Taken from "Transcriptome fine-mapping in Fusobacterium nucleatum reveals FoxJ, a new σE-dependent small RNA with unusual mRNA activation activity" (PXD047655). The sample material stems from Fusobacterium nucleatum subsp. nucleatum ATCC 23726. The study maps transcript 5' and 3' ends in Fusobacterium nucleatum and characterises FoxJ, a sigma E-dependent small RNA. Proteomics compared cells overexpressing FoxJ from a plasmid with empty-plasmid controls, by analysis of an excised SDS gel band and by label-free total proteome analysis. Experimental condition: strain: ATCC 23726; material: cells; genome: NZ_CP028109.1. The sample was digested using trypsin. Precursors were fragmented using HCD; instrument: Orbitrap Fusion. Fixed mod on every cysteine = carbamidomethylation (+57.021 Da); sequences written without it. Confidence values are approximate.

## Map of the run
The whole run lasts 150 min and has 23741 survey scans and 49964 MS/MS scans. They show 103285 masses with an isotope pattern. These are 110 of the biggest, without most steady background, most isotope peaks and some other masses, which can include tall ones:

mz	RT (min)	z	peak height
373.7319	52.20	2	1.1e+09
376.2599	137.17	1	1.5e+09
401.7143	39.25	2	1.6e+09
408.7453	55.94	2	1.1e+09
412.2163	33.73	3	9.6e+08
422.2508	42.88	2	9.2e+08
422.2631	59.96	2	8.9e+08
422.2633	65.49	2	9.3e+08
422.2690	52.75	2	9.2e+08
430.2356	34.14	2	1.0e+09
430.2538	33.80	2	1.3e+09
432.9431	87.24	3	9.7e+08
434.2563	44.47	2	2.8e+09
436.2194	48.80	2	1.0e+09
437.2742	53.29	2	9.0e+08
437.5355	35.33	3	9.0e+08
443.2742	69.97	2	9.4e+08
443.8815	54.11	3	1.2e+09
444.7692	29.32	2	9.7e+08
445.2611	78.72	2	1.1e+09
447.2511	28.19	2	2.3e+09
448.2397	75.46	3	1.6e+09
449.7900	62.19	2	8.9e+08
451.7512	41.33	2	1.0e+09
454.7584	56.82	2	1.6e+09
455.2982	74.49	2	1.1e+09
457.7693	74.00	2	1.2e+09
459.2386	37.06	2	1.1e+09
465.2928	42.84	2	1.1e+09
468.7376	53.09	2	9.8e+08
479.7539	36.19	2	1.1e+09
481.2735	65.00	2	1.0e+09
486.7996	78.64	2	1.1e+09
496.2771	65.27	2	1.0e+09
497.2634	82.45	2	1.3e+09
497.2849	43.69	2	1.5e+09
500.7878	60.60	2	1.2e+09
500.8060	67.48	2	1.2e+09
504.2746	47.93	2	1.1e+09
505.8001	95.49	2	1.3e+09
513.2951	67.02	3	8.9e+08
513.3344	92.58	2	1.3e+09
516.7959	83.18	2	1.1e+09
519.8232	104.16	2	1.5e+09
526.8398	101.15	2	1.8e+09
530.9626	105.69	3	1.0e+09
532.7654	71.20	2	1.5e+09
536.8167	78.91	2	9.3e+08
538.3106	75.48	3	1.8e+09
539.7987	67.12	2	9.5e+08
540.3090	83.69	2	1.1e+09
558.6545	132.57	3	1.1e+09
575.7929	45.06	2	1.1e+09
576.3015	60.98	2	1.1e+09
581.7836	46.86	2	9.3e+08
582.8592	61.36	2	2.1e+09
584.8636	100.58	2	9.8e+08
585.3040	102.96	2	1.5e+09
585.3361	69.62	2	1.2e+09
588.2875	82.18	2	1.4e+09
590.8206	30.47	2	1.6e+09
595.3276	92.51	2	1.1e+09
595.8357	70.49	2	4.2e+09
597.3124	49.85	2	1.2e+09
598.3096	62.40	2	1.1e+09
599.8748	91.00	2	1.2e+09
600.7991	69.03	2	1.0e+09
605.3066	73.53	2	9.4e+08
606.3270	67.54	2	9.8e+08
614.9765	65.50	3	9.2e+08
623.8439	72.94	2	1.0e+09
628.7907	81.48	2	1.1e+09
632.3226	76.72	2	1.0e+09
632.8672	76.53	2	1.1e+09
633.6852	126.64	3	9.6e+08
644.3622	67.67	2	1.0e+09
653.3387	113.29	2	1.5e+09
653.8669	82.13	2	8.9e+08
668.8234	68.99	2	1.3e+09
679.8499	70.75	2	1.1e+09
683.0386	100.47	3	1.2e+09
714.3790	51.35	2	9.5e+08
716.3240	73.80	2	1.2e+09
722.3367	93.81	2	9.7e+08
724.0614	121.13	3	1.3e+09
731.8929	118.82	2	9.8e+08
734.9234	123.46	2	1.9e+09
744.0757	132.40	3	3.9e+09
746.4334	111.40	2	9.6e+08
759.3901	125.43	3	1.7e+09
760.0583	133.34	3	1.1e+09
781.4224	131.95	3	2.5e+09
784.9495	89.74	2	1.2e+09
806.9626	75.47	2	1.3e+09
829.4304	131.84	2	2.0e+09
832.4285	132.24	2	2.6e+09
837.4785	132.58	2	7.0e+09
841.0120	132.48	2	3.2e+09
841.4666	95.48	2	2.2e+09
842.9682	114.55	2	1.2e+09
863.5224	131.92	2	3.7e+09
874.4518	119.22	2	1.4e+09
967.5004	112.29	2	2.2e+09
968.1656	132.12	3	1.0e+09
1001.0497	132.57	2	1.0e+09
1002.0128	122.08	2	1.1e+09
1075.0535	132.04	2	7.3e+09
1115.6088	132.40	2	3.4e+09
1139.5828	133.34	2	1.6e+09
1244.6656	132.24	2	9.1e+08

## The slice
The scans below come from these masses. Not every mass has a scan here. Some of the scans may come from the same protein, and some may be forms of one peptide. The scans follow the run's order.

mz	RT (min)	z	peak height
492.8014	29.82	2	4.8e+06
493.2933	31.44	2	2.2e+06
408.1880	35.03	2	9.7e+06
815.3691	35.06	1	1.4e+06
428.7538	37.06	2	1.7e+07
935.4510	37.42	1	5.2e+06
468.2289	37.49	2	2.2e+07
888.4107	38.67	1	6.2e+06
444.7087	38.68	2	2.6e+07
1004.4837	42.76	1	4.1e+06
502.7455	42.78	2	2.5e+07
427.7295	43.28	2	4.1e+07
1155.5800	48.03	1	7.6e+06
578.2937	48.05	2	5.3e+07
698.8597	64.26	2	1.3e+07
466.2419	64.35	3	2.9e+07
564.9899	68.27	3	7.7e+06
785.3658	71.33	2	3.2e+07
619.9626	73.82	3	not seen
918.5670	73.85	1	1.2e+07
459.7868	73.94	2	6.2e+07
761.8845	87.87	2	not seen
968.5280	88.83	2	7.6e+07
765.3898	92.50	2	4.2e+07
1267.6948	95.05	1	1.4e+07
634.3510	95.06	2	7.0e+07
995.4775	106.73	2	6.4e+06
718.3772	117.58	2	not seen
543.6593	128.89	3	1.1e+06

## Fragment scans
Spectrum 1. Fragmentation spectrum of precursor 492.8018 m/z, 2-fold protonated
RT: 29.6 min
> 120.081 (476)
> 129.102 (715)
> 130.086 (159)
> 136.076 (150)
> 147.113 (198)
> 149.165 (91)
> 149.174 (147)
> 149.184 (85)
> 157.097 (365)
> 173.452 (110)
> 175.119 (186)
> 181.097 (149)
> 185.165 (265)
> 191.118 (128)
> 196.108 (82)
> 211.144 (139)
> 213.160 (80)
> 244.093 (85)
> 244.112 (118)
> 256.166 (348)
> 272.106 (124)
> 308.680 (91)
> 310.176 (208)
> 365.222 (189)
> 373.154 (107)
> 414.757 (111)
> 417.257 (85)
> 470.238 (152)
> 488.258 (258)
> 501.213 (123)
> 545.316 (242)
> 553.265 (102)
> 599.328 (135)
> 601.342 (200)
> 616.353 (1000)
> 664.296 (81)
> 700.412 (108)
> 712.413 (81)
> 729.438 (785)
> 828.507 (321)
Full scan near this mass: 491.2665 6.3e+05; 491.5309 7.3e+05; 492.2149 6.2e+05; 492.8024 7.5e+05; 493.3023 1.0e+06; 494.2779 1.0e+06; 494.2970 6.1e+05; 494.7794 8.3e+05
Fragment ions:
147.113	y1 +K
417.257	y3 +NR
545.316	y4 +Q
616.353	y5 +A
308.680	y5(2+)
729.438	y6 +I
365.222	y6(2+)
828.507	y7 +V
414.757	y7(2+)
157.097	b2 +GV
256.166	b3 +V
130.086	y1-NH3
599.328	y5-NH3
712.413	y6-NH3
129.102	a2
185.165	VI-CO internal
213.160	VI internal
Peptide matches:
1. GVVIAQNRK (prob. 99%)
Protein: Phosphoribosylamine--glycine ligase (purD, Q8REV7)

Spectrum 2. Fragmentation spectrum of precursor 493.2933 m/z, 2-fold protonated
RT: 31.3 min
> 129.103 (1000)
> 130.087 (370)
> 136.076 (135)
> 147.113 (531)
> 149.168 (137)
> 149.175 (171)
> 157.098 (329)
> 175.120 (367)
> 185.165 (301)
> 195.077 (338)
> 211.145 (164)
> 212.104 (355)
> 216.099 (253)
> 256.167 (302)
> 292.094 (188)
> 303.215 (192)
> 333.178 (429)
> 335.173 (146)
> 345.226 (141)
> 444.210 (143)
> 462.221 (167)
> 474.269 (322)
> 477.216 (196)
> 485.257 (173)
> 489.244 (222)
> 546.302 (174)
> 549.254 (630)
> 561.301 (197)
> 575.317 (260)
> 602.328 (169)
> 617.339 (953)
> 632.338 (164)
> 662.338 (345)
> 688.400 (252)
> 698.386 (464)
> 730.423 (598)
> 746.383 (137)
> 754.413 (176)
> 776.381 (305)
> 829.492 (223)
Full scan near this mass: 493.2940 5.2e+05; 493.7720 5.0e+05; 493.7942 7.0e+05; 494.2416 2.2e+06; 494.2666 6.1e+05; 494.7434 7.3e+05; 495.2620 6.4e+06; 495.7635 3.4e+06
Compared with scan 1, the neutral mass is about 0.98 Da heavier. Shared peaks include that scan's b2, b3 and y1. Moved by the same mass: that scan's y4 to 546.302, y5 to 617.339, y6 to 730.423, y7 to 829.492.
Fragment ions:
147.113	y1 +K
303.215	y2 +R
546.302	y4 +QN[+0.9840]
617.339	y5 +A
730.423	y6 +I
829.492	y7 +V
157.098	b2 +GV
256.167	b3 +V
130.087	y1-NH3
129.103	a2
Peptide matches:
1. GVVIAQN[+0.9840]RK (prob. 95%)
Protein: Phosphoribosylamine--glycine ligase (purD, Q8REV7)

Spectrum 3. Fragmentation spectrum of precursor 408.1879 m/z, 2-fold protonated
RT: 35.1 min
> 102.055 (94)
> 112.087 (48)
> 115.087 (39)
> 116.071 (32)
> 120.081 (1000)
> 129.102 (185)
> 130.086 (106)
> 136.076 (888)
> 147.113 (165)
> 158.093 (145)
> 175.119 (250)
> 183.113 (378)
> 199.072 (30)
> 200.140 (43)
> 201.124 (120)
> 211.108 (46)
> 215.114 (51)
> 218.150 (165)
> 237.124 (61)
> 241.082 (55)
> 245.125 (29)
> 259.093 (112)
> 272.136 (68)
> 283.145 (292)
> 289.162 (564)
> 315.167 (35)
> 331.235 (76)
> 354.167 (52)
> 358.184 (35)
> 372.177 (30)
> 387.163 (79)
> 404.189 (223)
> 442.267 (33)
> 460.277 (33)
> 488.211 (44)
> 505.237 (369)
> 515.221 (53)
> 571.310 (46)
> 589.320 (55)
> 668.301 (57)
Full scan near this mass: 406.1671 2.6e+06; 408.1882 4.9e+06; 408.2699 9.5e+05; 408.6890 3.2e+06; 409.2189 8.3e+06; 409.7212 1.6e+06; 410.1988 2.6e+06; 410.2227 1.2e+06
Fragment ions:
175.119	y1 +R
289.162	y3 +GG
404.189	y4 +N[+0.9840]
505.237	y5 +T
668.301	y6 +Y
158.093	y1-NH3
215.114	y2-NH3
272.136	y3-NH3
387.163	y4-NH3
488.211	y5-NH3
283.145	a2
112.087	immonium R-NH3
120.081	immonium F
136.076	immonium Y
Peptide matches:
1. FYTN[+0.9840]GGR (prob. 99%)
Protein: Phosphoribosylamine--glycine ligase (purD, Q8REV7)

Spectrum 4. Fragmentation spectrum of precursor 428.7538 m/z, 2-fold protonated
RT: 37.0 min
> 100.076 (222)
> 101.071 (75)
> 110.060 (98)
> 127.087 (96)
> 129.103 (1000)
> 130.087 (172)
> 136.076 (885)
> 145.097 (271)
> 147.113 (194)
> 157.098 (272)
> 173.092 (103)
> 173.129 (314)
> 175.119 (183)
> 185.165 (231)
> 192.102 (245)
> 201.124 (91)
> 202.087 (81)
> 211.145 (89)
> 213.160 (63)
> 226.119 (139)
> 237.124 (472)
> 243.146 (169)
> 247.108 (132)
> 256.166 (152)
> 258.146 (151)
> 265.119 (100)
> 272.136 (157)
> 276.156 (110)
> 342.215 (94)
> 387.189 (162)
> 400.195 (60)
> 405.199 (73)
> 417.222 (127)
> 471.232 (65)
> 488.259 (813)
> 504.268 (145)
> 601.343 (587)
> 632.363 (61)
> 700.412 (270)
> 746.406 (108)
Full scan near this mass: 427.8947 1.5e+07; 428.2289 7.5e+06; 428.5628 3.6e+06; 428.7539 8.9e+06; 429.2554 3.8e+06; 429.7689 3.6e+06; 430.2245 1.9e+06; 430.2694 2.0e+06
Relative to scan 1, the neutral mass is about 128.10 Da lighter. Recurring here: scan 1's b2 and b3. Shifted by that mass: that scan's y4 to 417.222 (y3 here), y5 to 488.259 (y4 here), y6 to 601.343 (y5 here), y7 to 700.412 (y6 here).
Fragment ions:
175.119	y1 +R
417.222	y3 +QN
488.259	y4 +A
601.343	y5 +I
700.412	y6 +V
157.098	b2 +GV
256.166	b3 +V
272.136	y2-NH3
400.195	y3-NH3
471.232	y4-NH3
129.103	a2
185.165	VI-CO internal
213.160	VI internal
101.071	immonium Q
Peptide matches:
1. GVVIAQNR (prob. 99%)
Protein: Phosphoribosylamine--glycine ligase (purD, Q8REV7)
Probable second peptide in the scan: ATYTVNKVEEK (3+, m/z 427.89): y1 147.113, b2 173.092, y2 276.156, y3 405.199, y4 504.268, y5 632.363, y6 746.406

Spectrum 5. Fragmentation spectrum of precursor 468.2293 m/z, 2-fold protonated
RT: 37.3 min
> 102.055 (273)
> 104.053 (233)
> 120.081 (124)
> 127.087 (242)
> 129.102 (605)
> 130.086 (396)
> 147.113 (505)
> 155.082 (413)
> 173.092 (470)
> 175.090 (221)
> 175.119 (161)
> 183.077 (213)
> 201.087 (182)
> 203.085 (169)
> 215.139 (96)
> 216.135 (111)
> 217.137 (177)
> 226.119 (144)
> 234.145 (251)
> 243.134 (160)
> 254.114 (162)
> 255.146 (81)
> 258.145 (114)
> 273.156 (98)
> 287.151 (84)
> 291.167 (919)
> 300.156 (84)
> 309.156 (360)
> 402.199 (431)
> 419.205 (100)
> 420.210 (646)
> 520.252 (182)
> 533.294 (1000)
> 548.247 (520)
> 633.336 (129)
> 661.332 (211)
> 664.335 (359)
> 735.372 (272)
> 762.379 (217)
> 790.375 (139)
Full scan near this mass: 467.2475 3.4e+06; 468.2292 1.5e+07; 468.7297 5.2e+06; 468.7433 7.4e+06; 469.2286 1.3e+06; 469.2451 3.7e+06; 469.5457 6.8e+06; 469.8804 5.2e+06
Fragment ions:
147.113	y1 +K
234.145	y2 +S
291.167	y3 +G
420.210	y4 +E
533.294	y5 +L
664.335	y6 +M
735.372	y7 +A
201.087	b2 +EA
129.102	y1-H2O
130.086	y1-NH3
216.135	y2-H2O
273.156	y3-H2O
402.199	y4-H2O
258.145	y5-H2O(2+)
183.077	b2-H2O
254.114	b3-H2O
102.055	a1
173.092	a2
175.090	AM-CO internal
203.085	AM internal
215.139	LE-CO internal
243.134	LE internal
300.156	LEG internal
104.053	immonium M
Peptide matches:
1. EAAMLEGSK (prob. 99%)
Protein: Phosphoribosylamine--glycine ligase (purD, Q8REV7)
Probable second peptide in the scan: FRDELEK (2+, m/z 468.74): b3 419.205, b4 548.247, b5 661.332, b6 790.375

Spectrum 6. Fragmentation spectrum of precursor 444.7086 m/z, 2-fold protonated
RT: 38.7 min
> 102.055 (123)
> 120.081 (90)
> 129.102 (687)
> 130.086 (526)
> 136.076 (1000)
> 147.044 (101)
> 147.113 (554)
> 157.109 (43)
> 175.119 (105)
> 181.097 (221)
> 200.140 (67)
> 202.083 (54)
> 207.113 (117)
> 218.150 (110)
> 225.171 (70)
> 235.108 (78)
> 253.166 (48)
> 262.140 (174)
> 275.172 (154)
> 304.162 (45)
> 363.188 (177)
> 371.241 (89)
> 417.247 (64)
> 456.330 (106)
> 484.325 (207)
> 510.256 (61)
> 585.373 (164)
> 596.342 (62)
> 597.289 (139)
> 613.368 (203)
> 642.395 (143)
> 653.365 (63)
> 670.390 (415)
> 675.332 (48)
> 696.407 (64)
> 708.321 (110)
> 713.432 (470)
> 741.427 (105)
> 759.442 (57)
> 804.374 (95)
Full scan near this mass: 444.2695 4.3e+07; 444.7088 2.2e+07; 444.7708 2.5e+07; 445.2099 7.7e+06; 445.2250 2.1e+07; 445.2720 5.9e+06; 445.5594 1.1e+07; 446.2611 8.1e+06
Fragment ions:
147.113	y1 +K
262.140	y2 +D
363.188	y3 +T
510.256	y4 +F
597.289	y5 +S
129.102	y1-H2O
130.086	y1-NH3
708.321	y6-NH3
120.081	immonium F
136.076	immonium Y
Peptide matches:
1. YQSFTDK (prob. 99%)
Protein: a variant or close relative of Phosphoribosylamine--glycine ligase (purD, Q8REV7)
Probable second peptide in the scan: RLTLEGAK (2+, m/z 444.27): y2 218.150, y3 275.172, b3 371.241, b4 484.325, b5 613.368, b6 670.390, b7 741.427

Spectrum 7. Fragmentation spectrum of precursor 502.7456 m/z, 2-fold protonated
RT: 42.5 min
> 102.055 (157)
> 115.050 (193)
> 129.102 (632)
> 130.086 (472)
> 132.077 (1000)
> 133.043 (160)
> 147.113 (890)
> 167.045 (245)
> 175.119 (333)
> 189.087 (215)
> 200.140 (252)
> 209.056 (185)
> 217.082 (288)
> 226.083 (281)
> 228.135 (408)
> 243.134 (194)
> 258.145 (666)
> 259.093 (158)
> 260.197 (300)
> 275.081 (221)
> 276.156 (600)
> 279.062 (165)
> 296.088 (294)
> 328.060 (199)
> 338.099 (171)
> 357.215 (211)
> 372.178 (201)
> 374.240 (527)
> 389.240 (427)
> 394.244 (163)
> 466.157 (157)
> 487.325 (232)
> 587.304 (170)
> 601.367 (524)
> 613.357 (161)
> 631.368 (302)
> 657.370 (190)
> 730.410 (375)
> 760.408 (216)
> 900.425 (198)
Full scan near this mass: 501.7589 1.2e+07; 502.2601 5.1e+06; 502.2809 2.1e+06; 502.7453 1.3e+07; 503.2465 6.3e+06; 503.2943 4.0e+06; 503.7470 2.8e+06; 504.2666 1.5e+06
Fragment ions:
147.113	y1 +K
260.197	y2 +L
374.240	y3 +N
487.325	y4 +I
601.367	y5 +N
730.410	y6 +E
275.081	b2 +NC
129.102	y1-H2O
130.086	y1-NH3
357.215	y3-NH3
102.055	immonium E
133.043	immonium C(cam)
Peptide matches:
1. NCENINLK (prob. 99%)
Protein: Phosphoribosylamine--glycine ligase (purD, Q8REV7)

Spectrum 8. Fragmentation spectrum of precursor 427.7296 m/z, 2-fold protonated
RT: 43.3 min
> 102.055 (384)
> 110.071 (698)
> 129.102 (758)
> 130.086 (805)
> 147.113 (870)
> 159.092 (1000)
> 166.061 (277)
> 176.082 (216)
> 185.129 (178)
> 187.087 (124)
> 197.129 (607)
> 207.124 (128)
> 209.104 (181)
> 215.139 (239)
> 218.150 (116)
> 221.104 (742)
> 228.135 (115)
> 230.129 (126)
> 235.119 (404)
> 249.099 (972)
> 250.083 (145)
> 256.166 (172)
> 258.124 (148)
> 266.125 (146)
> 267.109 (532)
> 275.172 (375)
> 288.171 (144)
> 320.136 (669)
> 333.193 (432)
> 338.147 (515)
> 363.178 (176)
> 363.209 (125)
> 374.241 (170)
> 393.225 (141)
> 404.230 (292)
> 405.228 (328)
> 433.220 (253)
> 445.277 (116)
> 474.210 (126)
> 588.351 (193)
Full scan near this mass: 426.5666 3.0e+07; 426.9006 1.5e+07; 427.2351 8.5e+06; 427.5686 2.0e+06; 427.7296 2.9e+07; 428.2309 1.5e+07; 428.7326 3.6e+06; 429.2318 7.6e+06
Fragment ions:
147.113	y1 +K
333.193	y2 +W
404.230	y3 +A
588.351	y5 +AI
363.209	y6(2+) +H
267.109	b2 +EH
338.147	b3 +A
129.102	y1-H2O
130.086	y1-NH3
249.099	b2-H2O
320.136	b3-H2O
433.220	b4-H2O
102.055	a1
185.129	AI internal
209.104	HA internal
230.129	AW-CO internal
256.166	AIA internal
258.124	AW internal
393.225	HAIA internal
110.071	immonium H
159.092	immonium W
Peptide matches:
1. EHAIAWK (prob. 50%)
2. EHALAWK (prob. 50%)
Protein: Phosphoribosylamine--glycine ligase (purD, Q8REV7)

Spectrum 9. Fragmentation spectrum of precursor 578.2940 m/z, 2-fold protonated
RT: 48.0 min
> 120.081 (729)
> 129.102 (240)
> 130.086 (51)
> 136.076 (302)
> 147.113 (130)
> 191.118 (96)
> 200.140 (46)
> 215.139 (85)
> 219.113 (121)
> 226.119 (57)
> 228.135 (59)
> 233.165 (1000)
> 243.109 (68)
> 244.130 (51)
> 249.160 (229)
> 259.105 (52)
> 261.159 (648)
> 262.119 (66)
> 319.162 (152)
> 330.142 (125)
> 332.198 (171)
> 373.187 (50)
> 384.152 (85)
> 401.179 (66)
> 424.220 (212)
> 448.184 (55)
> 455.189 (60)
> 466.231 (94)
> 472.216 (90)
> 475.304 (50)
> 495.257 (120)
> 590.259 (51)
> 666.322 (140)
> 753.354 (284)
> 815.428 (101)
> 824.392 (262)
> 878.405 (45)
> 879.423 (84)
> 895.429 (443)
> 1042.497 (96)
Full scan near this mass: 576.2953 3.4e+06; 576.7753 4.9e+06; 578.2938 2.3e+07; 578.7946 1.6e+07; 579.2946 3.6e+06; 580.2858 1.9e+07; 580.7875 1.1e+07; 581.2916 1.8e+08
Fragment ions:
147.113	y1 +K
424.220	y3 +YN
495.257	y4 +A
666.322	y6 +GN
753.354	y7 +S
824.392	y8 +A
1042.497	y10 +FA
261.159	b2 +IF
332.198	b3 +A
895.429	b9
129.102	y1-H2O
130.086	y1-NH3
244.130	y2-NH3
878.405	b9-NH3
233.165	a2
191.118	FA-CO internal
219.113	FA internal
243.109	GNA internal
259.105	SGN internal
330.142	ASGN internal
120.081	immonium F
136.076	immonium Y
Peptide matches:
1. IFAASGNAYNK (prob. 99%)
Protein: Phosphoribosylamine--glycine ligase (purD, Q8REV7)

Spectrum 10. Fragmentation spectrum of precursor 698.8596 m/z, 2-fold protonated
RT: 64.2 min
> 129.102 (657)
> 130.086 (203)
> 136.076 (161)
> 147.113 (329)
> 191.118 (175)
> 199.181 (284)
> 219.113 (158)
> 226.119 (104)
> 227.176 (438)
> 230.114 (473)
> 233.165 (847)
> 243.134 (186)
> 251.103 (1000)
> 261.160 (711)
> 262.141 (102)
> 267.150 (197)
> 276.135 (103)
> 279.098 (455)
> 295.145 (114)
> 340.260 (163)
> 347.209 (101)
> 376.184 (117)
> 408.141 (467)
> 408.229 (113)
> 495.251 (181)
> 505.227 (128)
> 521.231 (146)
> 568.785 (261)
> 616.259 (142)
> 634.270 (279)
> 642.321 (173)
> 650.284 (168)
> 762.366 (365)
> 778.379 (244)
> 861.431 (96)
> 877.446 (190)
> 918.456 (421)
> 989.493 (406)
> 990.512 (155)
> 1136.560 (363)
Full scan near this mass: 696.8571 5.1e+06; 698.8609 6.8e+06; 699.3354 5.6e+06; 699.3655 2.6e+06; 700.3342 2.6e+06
Fragment ions:
147.113	y1 +K
262.141	y2 +D
376.184	y3 +N
505.227	y4 +E
634.270	y5 +E
762.366	y6 +K
861.431	y7 +V
918.456	y8 +G
989.493	y9 +A
495.251	y9(2+)
1136.560	y10 +F
568.785	y10(2+)
642.321	y11(2+) +F
261.160	b2 +IF
408.229	b3 +F
129.102	y1-H2O
130.086	y1-NH3
616.259	y5-H2O
233.165	a2
191.118	FA-CO internal
219.113	FA internal
267.150	FF-CO internal
276.135	FAG internal
295.145	FF internal
Peptide matches:
1. IFFAGVKEENDK (prob. 99%)
Protein: Phosphoribosylamine--glycine ligase (purD, Q8REV7)

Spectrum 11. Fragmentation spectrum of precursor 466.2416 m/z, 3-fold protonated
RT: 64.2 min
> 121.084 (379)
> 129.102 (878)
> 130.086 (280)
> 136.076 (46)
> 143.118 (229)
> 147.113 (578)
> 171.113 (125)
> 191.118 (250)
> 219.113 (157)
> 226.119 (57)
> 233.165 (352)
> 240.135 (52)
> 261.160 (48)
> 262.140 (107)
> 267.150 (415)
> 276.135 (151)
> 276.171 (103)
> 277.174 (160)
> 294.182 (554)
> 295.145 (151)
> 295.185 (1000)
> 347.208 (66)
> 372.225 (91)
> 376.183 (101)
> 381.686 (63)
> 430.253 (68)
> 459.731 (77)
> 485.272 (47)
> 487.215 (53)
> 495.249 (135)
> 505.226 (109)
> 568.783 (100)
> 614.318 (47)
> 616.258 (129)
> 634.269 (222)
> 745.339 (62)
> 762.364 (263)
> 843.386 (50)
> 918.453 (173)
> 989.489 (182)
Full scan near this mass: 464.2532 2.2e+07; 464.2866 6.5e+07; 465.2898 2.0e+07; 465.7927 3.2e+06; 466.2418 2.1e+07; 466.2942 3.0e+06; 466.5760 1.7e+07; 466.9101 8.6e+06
Same neutral mass as scan 10, at another charge and at about the same time. Shared peaks include scan 10's y3, y4, y5, y6, y8, y9, y9(2+) and y10(2+).
Fragment ions:
147.113	y1 +K
262.140	y2 +D
376.183	y3 +N
505.226	y4 +E
634.269	y5 +E
762.364	y6 +K
381.686	y6(2+)
918.453	y8 +GV
459.731	y8(2+)
989.489	y9 +A
495.249	y9(2+)
568.783	y10(2+) +F
261.160	b2 +IF
129.102	y1-H2O
130.086	y1-NH3
487.215	y4-H2O
616.258	y5-H2O
745.339	y6-NH3
233.165	a2
276.135	FAG internal
Peptide matches:
1. IFFAGVKEENDK (prob. 99%)
Protein: Phosphoribosylamine--glycine ligase (purD, Q8REV7)

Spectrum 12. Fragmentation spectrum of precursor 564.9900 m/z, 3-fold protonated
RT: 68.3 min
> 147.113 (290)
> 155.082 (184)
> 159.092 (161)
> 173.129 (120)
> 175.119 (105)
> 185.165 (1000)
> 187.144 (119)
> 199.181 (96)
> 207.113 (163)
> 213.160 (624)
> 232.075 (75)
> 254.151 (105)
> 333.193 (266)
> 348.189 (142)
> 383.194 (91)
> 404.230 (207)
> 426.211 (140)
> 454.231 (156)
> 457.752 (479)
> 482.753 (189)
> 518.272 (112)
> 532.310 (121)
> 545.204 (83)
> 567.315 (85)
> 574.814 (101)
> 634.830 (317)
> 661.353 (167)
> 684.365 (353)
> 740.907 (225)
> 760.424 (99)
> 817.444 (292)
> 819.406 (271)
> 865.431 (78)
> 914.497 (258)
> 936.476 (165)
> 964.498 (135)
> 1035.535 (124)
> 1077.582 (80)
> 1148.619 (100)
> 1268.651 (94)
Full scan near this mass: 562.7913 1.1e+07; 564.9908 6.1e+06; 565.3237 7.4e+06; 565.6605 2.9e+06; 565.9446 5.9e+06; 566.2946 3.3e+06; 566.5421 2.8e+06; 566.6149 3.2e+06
Fragment ions:
147.113	y1 +K
333.193	y2 +W
404.230	y3 +A
1268.651	y12
634.830	y12(2+)
684.365	y13(2+) +V
740.907	y14(2+) +I
213.160	b2 +VL
185.165	a2
159.092	immonium W
Peptide matches:
1. VLIVGSGGREHAIAWK (prob. 45%)
2. VLIVGSGGREHALAWK (prob. 45%)
Protein: Phosphoribosylamine--glycine ligase (purD, Q8REV7)

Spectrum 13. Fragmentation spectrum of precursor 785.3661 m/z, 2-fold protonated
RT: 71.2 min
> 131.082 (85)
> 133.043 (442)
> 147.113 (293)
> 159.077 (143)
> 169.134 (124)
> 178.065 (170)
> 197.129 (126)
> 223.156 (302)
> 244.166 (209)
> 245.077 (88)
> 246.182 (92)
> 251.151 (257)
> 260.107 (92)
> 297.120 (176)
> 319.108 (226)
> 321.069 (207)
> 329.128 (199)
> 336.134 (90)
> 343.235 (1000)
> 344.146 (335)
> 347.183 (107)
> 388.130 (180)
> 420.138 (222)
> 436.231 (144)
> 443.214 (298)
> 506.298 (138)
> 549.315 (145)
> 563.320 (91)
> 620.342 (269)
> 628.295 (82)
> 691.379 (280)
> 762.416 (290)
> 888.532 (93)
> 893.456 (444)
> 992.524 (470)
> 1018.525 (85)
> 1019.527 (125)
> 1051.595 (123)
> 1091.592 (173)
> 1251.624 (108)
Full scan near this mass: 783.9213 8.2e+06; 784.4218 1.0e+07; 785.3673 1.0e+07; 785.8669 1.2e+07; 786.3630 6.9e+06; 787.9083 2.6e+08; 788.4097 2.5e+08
Fragment ions:
147.113	y1 +K
246.182	y2 +V
343.235	y3 +P
506.298	y4 +Y
563.320	y5 +G
620.342	y6 +G
691.379	y7 +A
762.416	y8 +A
893.456	y9 +M
992.524	y10 +V
1091.592	y11 +V
1251.624	y12 +C
159.077	b2 +SA
319.108	b3 +C
131.082	a2
169.134	PV-CO internal
197.129	PV internal
260.107	CV internal
321.069	CC internal
420.138	CCV internal
133.043	immonium C(cam)
Peptide matches:
1. SACCVVMAAGGYPVK (prob. 99%)
Protein: Phosphoribosylamine--glycine ligase (purD, Q8REV7)

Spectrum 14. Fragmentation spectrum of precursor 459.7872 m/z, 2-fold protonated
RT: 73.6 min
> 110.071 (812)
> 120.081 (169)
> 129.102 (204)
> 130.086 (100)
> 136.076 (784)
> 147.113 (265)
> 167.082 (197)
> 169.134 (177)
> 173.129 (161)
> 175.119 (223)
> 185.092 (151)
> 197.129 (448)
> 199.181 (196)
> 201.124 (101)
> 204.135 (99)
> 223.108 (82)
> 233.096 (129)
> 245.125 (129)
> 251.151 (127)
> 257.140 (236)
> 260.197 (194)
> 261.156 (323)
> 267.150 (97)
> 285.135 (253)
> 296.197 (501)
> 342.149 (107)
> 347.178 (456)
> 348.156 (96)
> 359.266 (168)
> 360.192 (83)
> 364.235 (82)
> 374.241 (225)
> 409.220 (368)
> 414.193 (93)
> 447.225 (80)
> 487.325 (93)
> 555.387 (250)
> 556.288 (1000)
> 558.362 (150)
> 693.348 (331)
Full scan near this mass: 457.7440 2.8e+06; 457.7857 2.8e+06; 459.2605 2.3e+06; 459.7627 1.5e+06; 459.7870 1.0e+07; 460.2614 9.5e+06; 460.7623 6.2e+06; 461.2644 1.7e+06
Fragment ions:
147.113	y1 +K
260.197	y2 +I
359.266	y3 +V
555.387	y5 +PV
201.124	b2 +IS
129.102	y1-H2O
130.086	y1-NH3
173.129	a2
296.197	PVV internal
348.156	SYP internal
360.192	YPV internal
447.225	SYPV internal
136.076	immonium Y
Peptide matches:
1. ISYPVVIK (prob. 85%)
Protein: Phosphoribosylamine--glycine ligase (purD, Q8REV7)
Probable second peptide in the scan: EMVALLGGK (2+, m/z 459.26): y2 204.135, y3 261.156, y4 374.241, y5 487.325, y6 558.362

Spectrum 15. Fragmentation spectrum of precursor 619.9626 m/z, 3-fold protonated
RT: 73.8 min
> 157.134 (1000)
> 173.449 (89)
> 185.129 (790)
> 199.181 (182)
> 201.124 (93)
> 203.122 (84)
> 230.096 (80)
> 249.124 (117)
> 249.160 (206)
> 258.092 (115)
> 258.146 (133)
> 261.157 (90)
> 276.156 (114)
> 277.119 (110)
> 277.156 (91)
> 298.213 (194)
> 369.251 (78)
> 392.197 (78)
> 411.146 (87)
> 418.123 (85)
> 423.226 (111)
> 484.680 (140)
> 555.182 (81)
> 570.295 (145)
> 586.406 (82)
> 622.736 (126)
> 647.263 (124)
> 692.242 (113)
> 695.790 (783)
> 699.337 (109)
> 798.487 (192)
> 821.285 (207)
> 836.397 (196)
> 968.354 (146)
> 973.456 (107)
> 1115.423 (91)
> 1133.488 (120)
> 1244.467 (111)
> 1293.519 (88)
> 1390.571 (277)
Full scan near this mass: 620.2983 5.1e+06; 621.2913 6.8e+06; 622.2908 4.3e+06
Fragment ions:
276.156	y2 +EK
423.226	y3 +F
570.295	y4 +F
699.337	y5 +E
836.397	y6 +H
973.456	y7 +H
1133.488	y8 +C
1293.519	y9 +C
647.263	y9(2+)
1390.571	y10 +P
695.790	y10(2+)
185.129	b2 +AI
298.213	b3 +L
369.251	b4 +A
258.146	y2-H2O
157.134	a2
230.096	PC-CO internal
249.124	EF-CO internal
258.092	PC internal
277.119	EF internal
418.123	PCC internal
555.182	PCCH internal
692.242	PCCHH internal
821.285	PCCHHE internal
Peptide matches:
1. AILAVPCCHHEFFEK (prob. 99%)
Protein: Methyltransferase domain-containing protein (HMPREF0397_1389, D5RDV4)

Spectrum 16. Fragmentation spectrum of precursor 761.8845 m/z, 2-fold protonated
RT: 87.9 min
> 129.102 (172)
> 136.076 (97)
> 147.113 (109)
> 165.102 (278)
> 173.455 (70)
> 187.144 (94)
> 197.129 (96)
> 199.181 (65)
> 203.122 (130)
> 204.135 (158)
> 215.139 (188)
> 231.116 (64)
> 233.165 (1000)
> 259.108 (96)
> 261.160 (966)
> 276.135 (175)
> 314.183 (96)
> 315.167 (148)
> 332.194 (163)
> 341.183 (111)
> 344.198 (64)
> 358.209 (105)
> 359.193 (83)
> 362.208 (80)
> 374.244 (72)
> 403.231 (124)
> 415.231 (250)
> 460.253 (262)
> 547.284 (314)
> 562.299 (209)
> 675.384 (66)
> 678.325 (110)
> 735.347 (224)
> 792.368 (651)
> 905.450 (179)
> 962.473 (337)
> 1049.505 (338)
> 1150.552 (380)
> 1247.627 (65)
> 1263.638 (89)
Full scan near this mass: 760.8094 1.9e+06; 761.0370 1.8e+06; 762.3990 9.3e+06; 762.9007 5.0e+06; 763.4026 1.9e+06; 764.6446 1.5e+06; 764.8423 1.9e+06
Fragment ions:
147.113	y1 +K
358.209	y3 +PN
415.231	y4 +G
562.299	y5 +F
675.384	y6 +I
1247.627	y11
276.135	b2 +FQ
129.102	y1-H2O
341.183	y3-NH3
259.108	b2-NH3
344.198	TIF-H2O internal
362.208	TIF internal
Peptide matches:
1. FQENN[+0.9840]LTIFGPNK (prob. 55%)
2. FQEN[+0.9840]NLTIFGPNK (prob. 40%)
Protein: Phosphoribosylamine--glycine ligase (purD, Q8REV7)

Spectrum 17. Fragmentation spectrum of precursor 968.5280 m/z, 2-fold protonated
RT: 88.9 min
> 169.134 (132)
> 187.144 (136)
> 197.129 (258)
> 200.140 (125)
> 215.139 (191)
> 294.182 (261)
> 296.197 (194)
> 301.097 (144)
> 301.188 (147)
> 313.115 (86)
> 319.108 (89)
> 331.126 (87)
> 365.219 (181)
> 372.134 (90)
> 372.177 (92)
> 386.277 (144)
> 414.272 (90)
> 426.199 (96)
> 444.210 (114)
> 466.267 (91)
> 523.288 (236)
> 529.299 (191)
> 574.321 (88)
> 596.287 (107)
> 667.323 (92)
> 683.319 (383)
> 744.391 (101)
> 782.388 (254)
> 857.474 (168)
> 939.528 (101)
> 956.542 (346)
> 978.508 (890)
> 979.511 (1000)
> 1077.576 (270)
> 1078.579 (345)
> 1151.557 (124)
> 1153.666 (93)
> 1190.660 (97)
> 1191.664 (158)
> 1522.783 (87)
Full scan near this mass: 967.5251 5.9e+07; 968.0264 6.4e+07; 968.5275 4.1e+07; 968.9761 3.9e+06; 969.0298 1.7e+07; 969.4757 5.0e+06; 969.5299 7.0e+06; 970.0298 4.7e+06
Fragment ions: -
Peptide matches: unassigned
Part of the spectrum fits: KATIDNTIVPVVCGTAFK (2+, m/z 967.53): b2 200.140, y2 294.182, b3 301.188, y3 365.219, b4 414.272, y4 466.267, y5 523.288, b5 529.299, y6 683.319, b7 744.391, y7 782.388, b8 857.474, b9 956.542, y9 978.508, y10 1077.576, y11 1190.660

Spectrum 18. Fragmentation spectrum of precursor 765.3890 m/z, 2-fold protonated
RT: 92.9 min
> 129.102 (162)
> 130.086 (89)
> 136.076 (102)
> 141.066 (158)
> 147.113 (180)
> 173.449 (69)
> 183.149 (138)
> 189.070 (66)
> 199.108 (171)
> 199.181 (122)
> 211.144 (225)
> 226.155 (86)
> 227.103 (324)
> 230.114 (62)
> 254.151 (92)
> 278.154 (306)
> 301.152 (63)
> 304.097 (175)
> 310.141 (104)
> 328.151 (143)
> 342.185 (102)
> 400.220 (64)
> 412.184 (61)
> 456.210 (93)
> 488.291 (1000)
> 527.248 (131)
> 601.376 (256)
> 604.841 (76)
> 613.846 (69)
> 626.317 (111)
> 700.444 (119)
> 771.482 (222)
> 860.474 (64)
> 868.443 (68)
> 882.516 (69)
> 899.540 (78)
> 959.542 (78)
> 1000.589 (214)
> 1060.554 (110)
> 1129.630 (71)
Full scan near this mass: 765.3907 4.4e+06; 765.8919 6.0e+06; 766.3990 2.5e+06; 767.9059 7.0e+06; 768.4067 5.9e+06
Fragment ions:
147.113	y1 +K
278.154	y2 +M
488.291	y4 +PL
601.376	y5 +L
700.444	y6 +V
771.482	y7 +A
899.540	y8 +Q
1000.589	y9 +T
1129.630	y10 +E
613.846	y11(2+) +P
189.070	b2 +MG
304.097	b3 +D
129.102	y1-H2O
130.086	y1-NH3
882.516	y8-NH3
604.841	y11-H2O(2+)
183.149	LP-CO internal
199.108	PE-CO internal
211.144	LP internal
227.103	PE internal
230.114	TQ internal
301.152	TQA internal
310.141	PET-H2O internal
328.151	PET internal
342.185	PLM internal
400.220	TQAV internal
456.210	PETQ internal
527.248	PETQA internal
626.317	PETQAV internal
Peptide matches:
1. MGDPETQAVLPLMK (prob. 99%)
Protein: Phosphoribosylamine--glycine ligase (purD, Q8REV7)

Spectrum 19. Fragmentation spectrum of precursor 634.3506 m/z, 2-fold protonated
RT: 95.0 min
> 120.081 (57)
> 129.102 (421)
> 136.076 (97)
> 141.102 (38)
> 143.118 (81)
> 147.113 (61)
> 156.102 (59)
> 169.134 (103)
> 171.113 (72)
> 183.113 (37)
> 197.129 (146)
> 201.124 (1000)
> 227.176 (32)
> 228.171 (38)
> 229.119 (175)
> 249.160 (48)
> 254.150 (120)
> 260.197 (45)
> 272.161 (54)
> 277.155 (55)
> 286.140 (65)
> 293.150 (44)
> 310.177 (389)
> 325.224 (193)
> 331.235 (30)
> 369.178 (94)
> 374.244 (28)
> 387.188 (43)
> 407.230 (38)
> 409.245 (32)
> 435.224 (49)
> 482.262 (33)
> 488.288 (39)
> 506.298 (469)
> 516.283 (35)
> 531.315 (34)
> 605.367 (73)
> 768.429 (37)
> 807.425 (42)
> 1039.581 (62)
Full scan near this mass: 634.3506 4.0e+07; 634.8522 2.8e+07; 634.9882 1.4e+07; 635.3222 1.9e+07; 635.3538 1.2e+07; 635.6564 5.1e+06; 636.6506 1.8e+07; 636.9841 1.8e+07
Fragment ions:
310.177	y2 +KY
409.245	y3 +V
506.298	y4 +P
605.367	y5 +V
768.429	y6 +Y
1039.581	y9 +GTL
229.119	b2 +DI
286.140	b3 +G
387.188	b4 +T
293.150	y2-NH3
488.288	y4-H2O
369.178	b4-H2O
482.262	b5-H2O
201.124	a2
143.118	IG-CO internal
169.134	VP-CO internal
171.113	IG internal
197.129	VP internal
228.171	VK internal
249.160	LY-CO internal
254.150	IGT-H2O internal
272.161	IGT internal
277.155	LY internal
325.224	PVK internal
435.224	GTLY internal
136.076	immonium Y
Peptide matches:
1. DIGTLYVPVKY (prob. 99%)
Protein: Phosphoribosylamine--glycine ligase (purD, Q8REV7)

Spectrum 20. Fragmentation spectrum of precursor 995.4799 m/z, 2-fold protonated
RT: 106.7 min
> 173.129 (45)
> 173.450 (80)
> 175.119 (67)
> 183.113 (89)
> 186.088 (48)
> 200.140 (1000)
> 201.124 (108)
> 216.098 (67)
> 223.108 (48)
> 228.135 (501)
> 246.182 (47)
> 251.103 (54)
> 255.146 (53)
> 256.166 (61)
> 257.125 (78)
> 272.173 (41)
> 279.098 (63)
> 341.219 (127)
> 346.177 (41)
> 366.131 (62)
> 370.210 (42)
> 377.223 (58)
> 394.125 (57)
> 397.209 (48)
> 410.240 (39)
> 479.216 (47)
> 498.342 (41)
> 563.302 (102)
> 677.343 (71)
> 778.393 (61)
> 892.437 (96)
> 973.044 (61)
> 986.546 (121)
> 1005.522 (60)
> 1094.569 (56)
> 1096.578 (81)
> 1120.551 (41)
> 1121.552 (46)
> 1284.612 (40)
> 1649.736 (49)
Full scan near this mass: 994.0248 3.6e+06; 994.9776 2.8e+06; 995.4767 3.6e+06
Fragment ions: -
Peptide matches: none found

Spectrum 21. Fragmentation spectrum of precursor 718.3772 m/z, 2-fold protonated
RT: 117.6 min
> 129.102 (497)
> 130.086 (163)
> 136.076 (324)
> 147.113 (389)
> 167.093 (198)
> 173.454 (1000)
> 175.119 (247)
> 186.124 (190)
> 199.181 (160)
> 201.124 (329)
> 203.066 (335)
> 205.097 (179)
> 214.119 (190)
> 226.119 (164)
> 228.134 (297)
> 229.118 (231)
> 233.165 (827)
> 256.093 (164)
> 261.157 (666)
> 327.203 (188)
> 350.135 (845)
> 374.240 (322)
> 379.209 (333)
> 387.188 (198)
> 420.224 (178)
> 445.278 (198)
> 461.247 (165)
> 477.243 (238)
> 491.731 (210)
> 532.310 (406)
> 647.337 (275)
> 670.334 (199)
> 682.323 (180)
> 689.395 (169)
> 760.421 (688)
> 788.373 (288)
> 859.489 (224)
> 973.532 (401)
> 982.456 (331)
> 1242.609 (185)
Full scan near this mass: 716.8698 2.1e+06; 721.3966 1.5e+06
Fragment ions:
147.113	y1 +K
261.157	y2 +N
374.240	y3 +L
445.278	y4 +A
532.310	y5 +S
973.532	y9
203.066	b2 +SD
350.135	b3 +F
129.102	y1-H2O
130.086	y1-NH3
327.203	VIN internal
Peptide matches:
1. SDFLDVINSALNK (prob. 99%)
Protein: Phosphoribosylamine--glycine ligase (purD, Q8REV7) (or a close relative)

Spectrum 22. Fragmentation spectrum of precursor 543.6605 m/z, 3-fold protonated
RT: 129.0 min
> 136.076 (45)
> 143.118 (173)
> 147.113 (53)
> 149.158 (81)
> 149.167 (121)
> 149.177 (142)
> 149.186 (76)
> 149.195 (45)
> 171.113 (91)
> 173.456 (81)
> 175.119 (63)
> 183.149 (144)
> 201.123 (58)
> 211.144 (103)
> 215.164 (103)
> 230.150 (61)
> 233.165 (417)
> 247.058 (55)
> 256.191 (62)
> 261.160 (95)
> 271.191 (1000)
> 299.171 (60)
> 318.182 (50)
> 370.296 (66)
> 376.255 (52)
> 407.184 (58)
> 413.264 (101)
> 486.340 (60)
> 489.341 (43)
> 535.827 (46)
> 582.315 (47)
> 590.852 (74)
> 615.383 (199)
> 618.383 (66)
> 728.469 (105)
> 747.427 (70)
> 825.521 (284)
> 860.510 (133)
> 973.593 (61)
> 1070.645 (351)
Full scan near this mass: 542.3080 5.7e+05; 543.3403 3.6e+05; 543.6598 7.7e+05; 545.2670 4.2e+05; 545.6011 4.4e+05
Fragment ions:
147.113	y1 +K
376.255	y3 +TK
489.341	y4 +L
618.383	y5 +E
747.427	y6 +E
860.510	y7 +L
973.593	y8 +L
1070.645	y9 +P
535.827	y9(2+)
261.160	b2 +FL
318.182	b3 +G
590.852	y10-H2O(2+)
233.165	a2
299.171	GIQ internal
582.315	PLLEE internal
Peptide matches:
1. FLGIQPLLEELTKK (prob. 99%)
Protein: Methyltransferase domain-containing protein (HMPREF0397_1389, D5RDV4)

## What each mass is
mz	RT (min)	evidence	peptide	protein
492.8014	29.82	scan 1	GVVIAQNRK	purD
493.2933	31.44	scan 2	GVVIAQN[+0.9840]RK	purD
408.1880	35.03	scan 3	FYTN[+0.9840]GGR	purD
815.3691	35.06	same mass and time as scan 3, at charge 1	FYTN[+0.9840]GGR	purD
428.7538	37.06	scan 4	GVVIAQNR	purD
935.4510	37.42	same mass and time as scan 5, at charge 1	EAAMLEGSK	purD
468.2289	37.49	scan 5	EAAMLEGSK	purD
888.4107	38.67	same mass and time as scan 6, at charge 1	YQSFTDK	a variant or close relative of purD
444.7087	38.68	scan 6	YQSFTDK	a variant or close relative of purD
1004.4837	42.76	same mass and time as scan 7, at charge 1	NCENINLK	purD
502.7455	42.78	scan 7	NCENINLK	purD
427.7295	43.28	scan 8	EHAIAWK (I or L uncertain)	purD
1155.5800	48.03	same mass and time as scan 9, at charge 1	IFAASGNAYNK	purD
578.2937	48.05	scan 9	IFAASGNAYNK	purD
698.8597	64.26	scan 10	IFFAGVKEENDK	purD
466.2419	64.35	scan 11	IFFAGVKEENDK	purD
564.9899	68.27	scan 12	VLIVGSGGREHAIAWK (I or L uncertain)	purD
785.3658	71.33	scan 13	SACCVVMAAGGYPVK	purD
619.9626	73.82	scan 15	AILAVPCCHHEFFEK	Methyltransferase domain-containing protein (D5RDV4)
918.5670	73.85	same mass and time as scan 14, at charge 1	ISYPVVIK	purD
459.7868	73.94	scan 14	ISYPVVIK	purD
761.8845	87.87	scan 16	FQENN[+0.9840]LTIFGPNK (site uncertain)	purD
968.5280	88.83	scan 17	not assigned	-
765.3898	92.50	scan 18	MGDPETQAVLPLMK	purD
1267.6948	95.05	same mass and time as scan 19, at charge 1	DIGTLYVPVKY	purD
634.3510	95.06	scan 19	DIGTLYVPVKY	purD
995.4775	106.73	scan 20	not assigned	-
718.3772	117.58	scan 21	SDFLDVINSALNK	purD (or a close relative)
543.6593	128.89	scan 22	FLGIQPLLEELTKK	Methyltransferase domain-containing protein (D5RDV4)

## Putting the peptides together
- Scans 1, 2, 3, 4, 5, 6, 7, 8, 9, 10, 11, 12, 13, 14, 16, 18, 19 and 21: 16 peptides of Phosphoribosylamine--glycine ligase (purD, Q8REV7) or of its close relatives.
- Scans 15 and 22: 2 peptides of Methyltransferase domain-containing protein (HMPREF0397_1389, D5RDV4). These scans cover residues 282-296 and 382-395 of its 408 residues.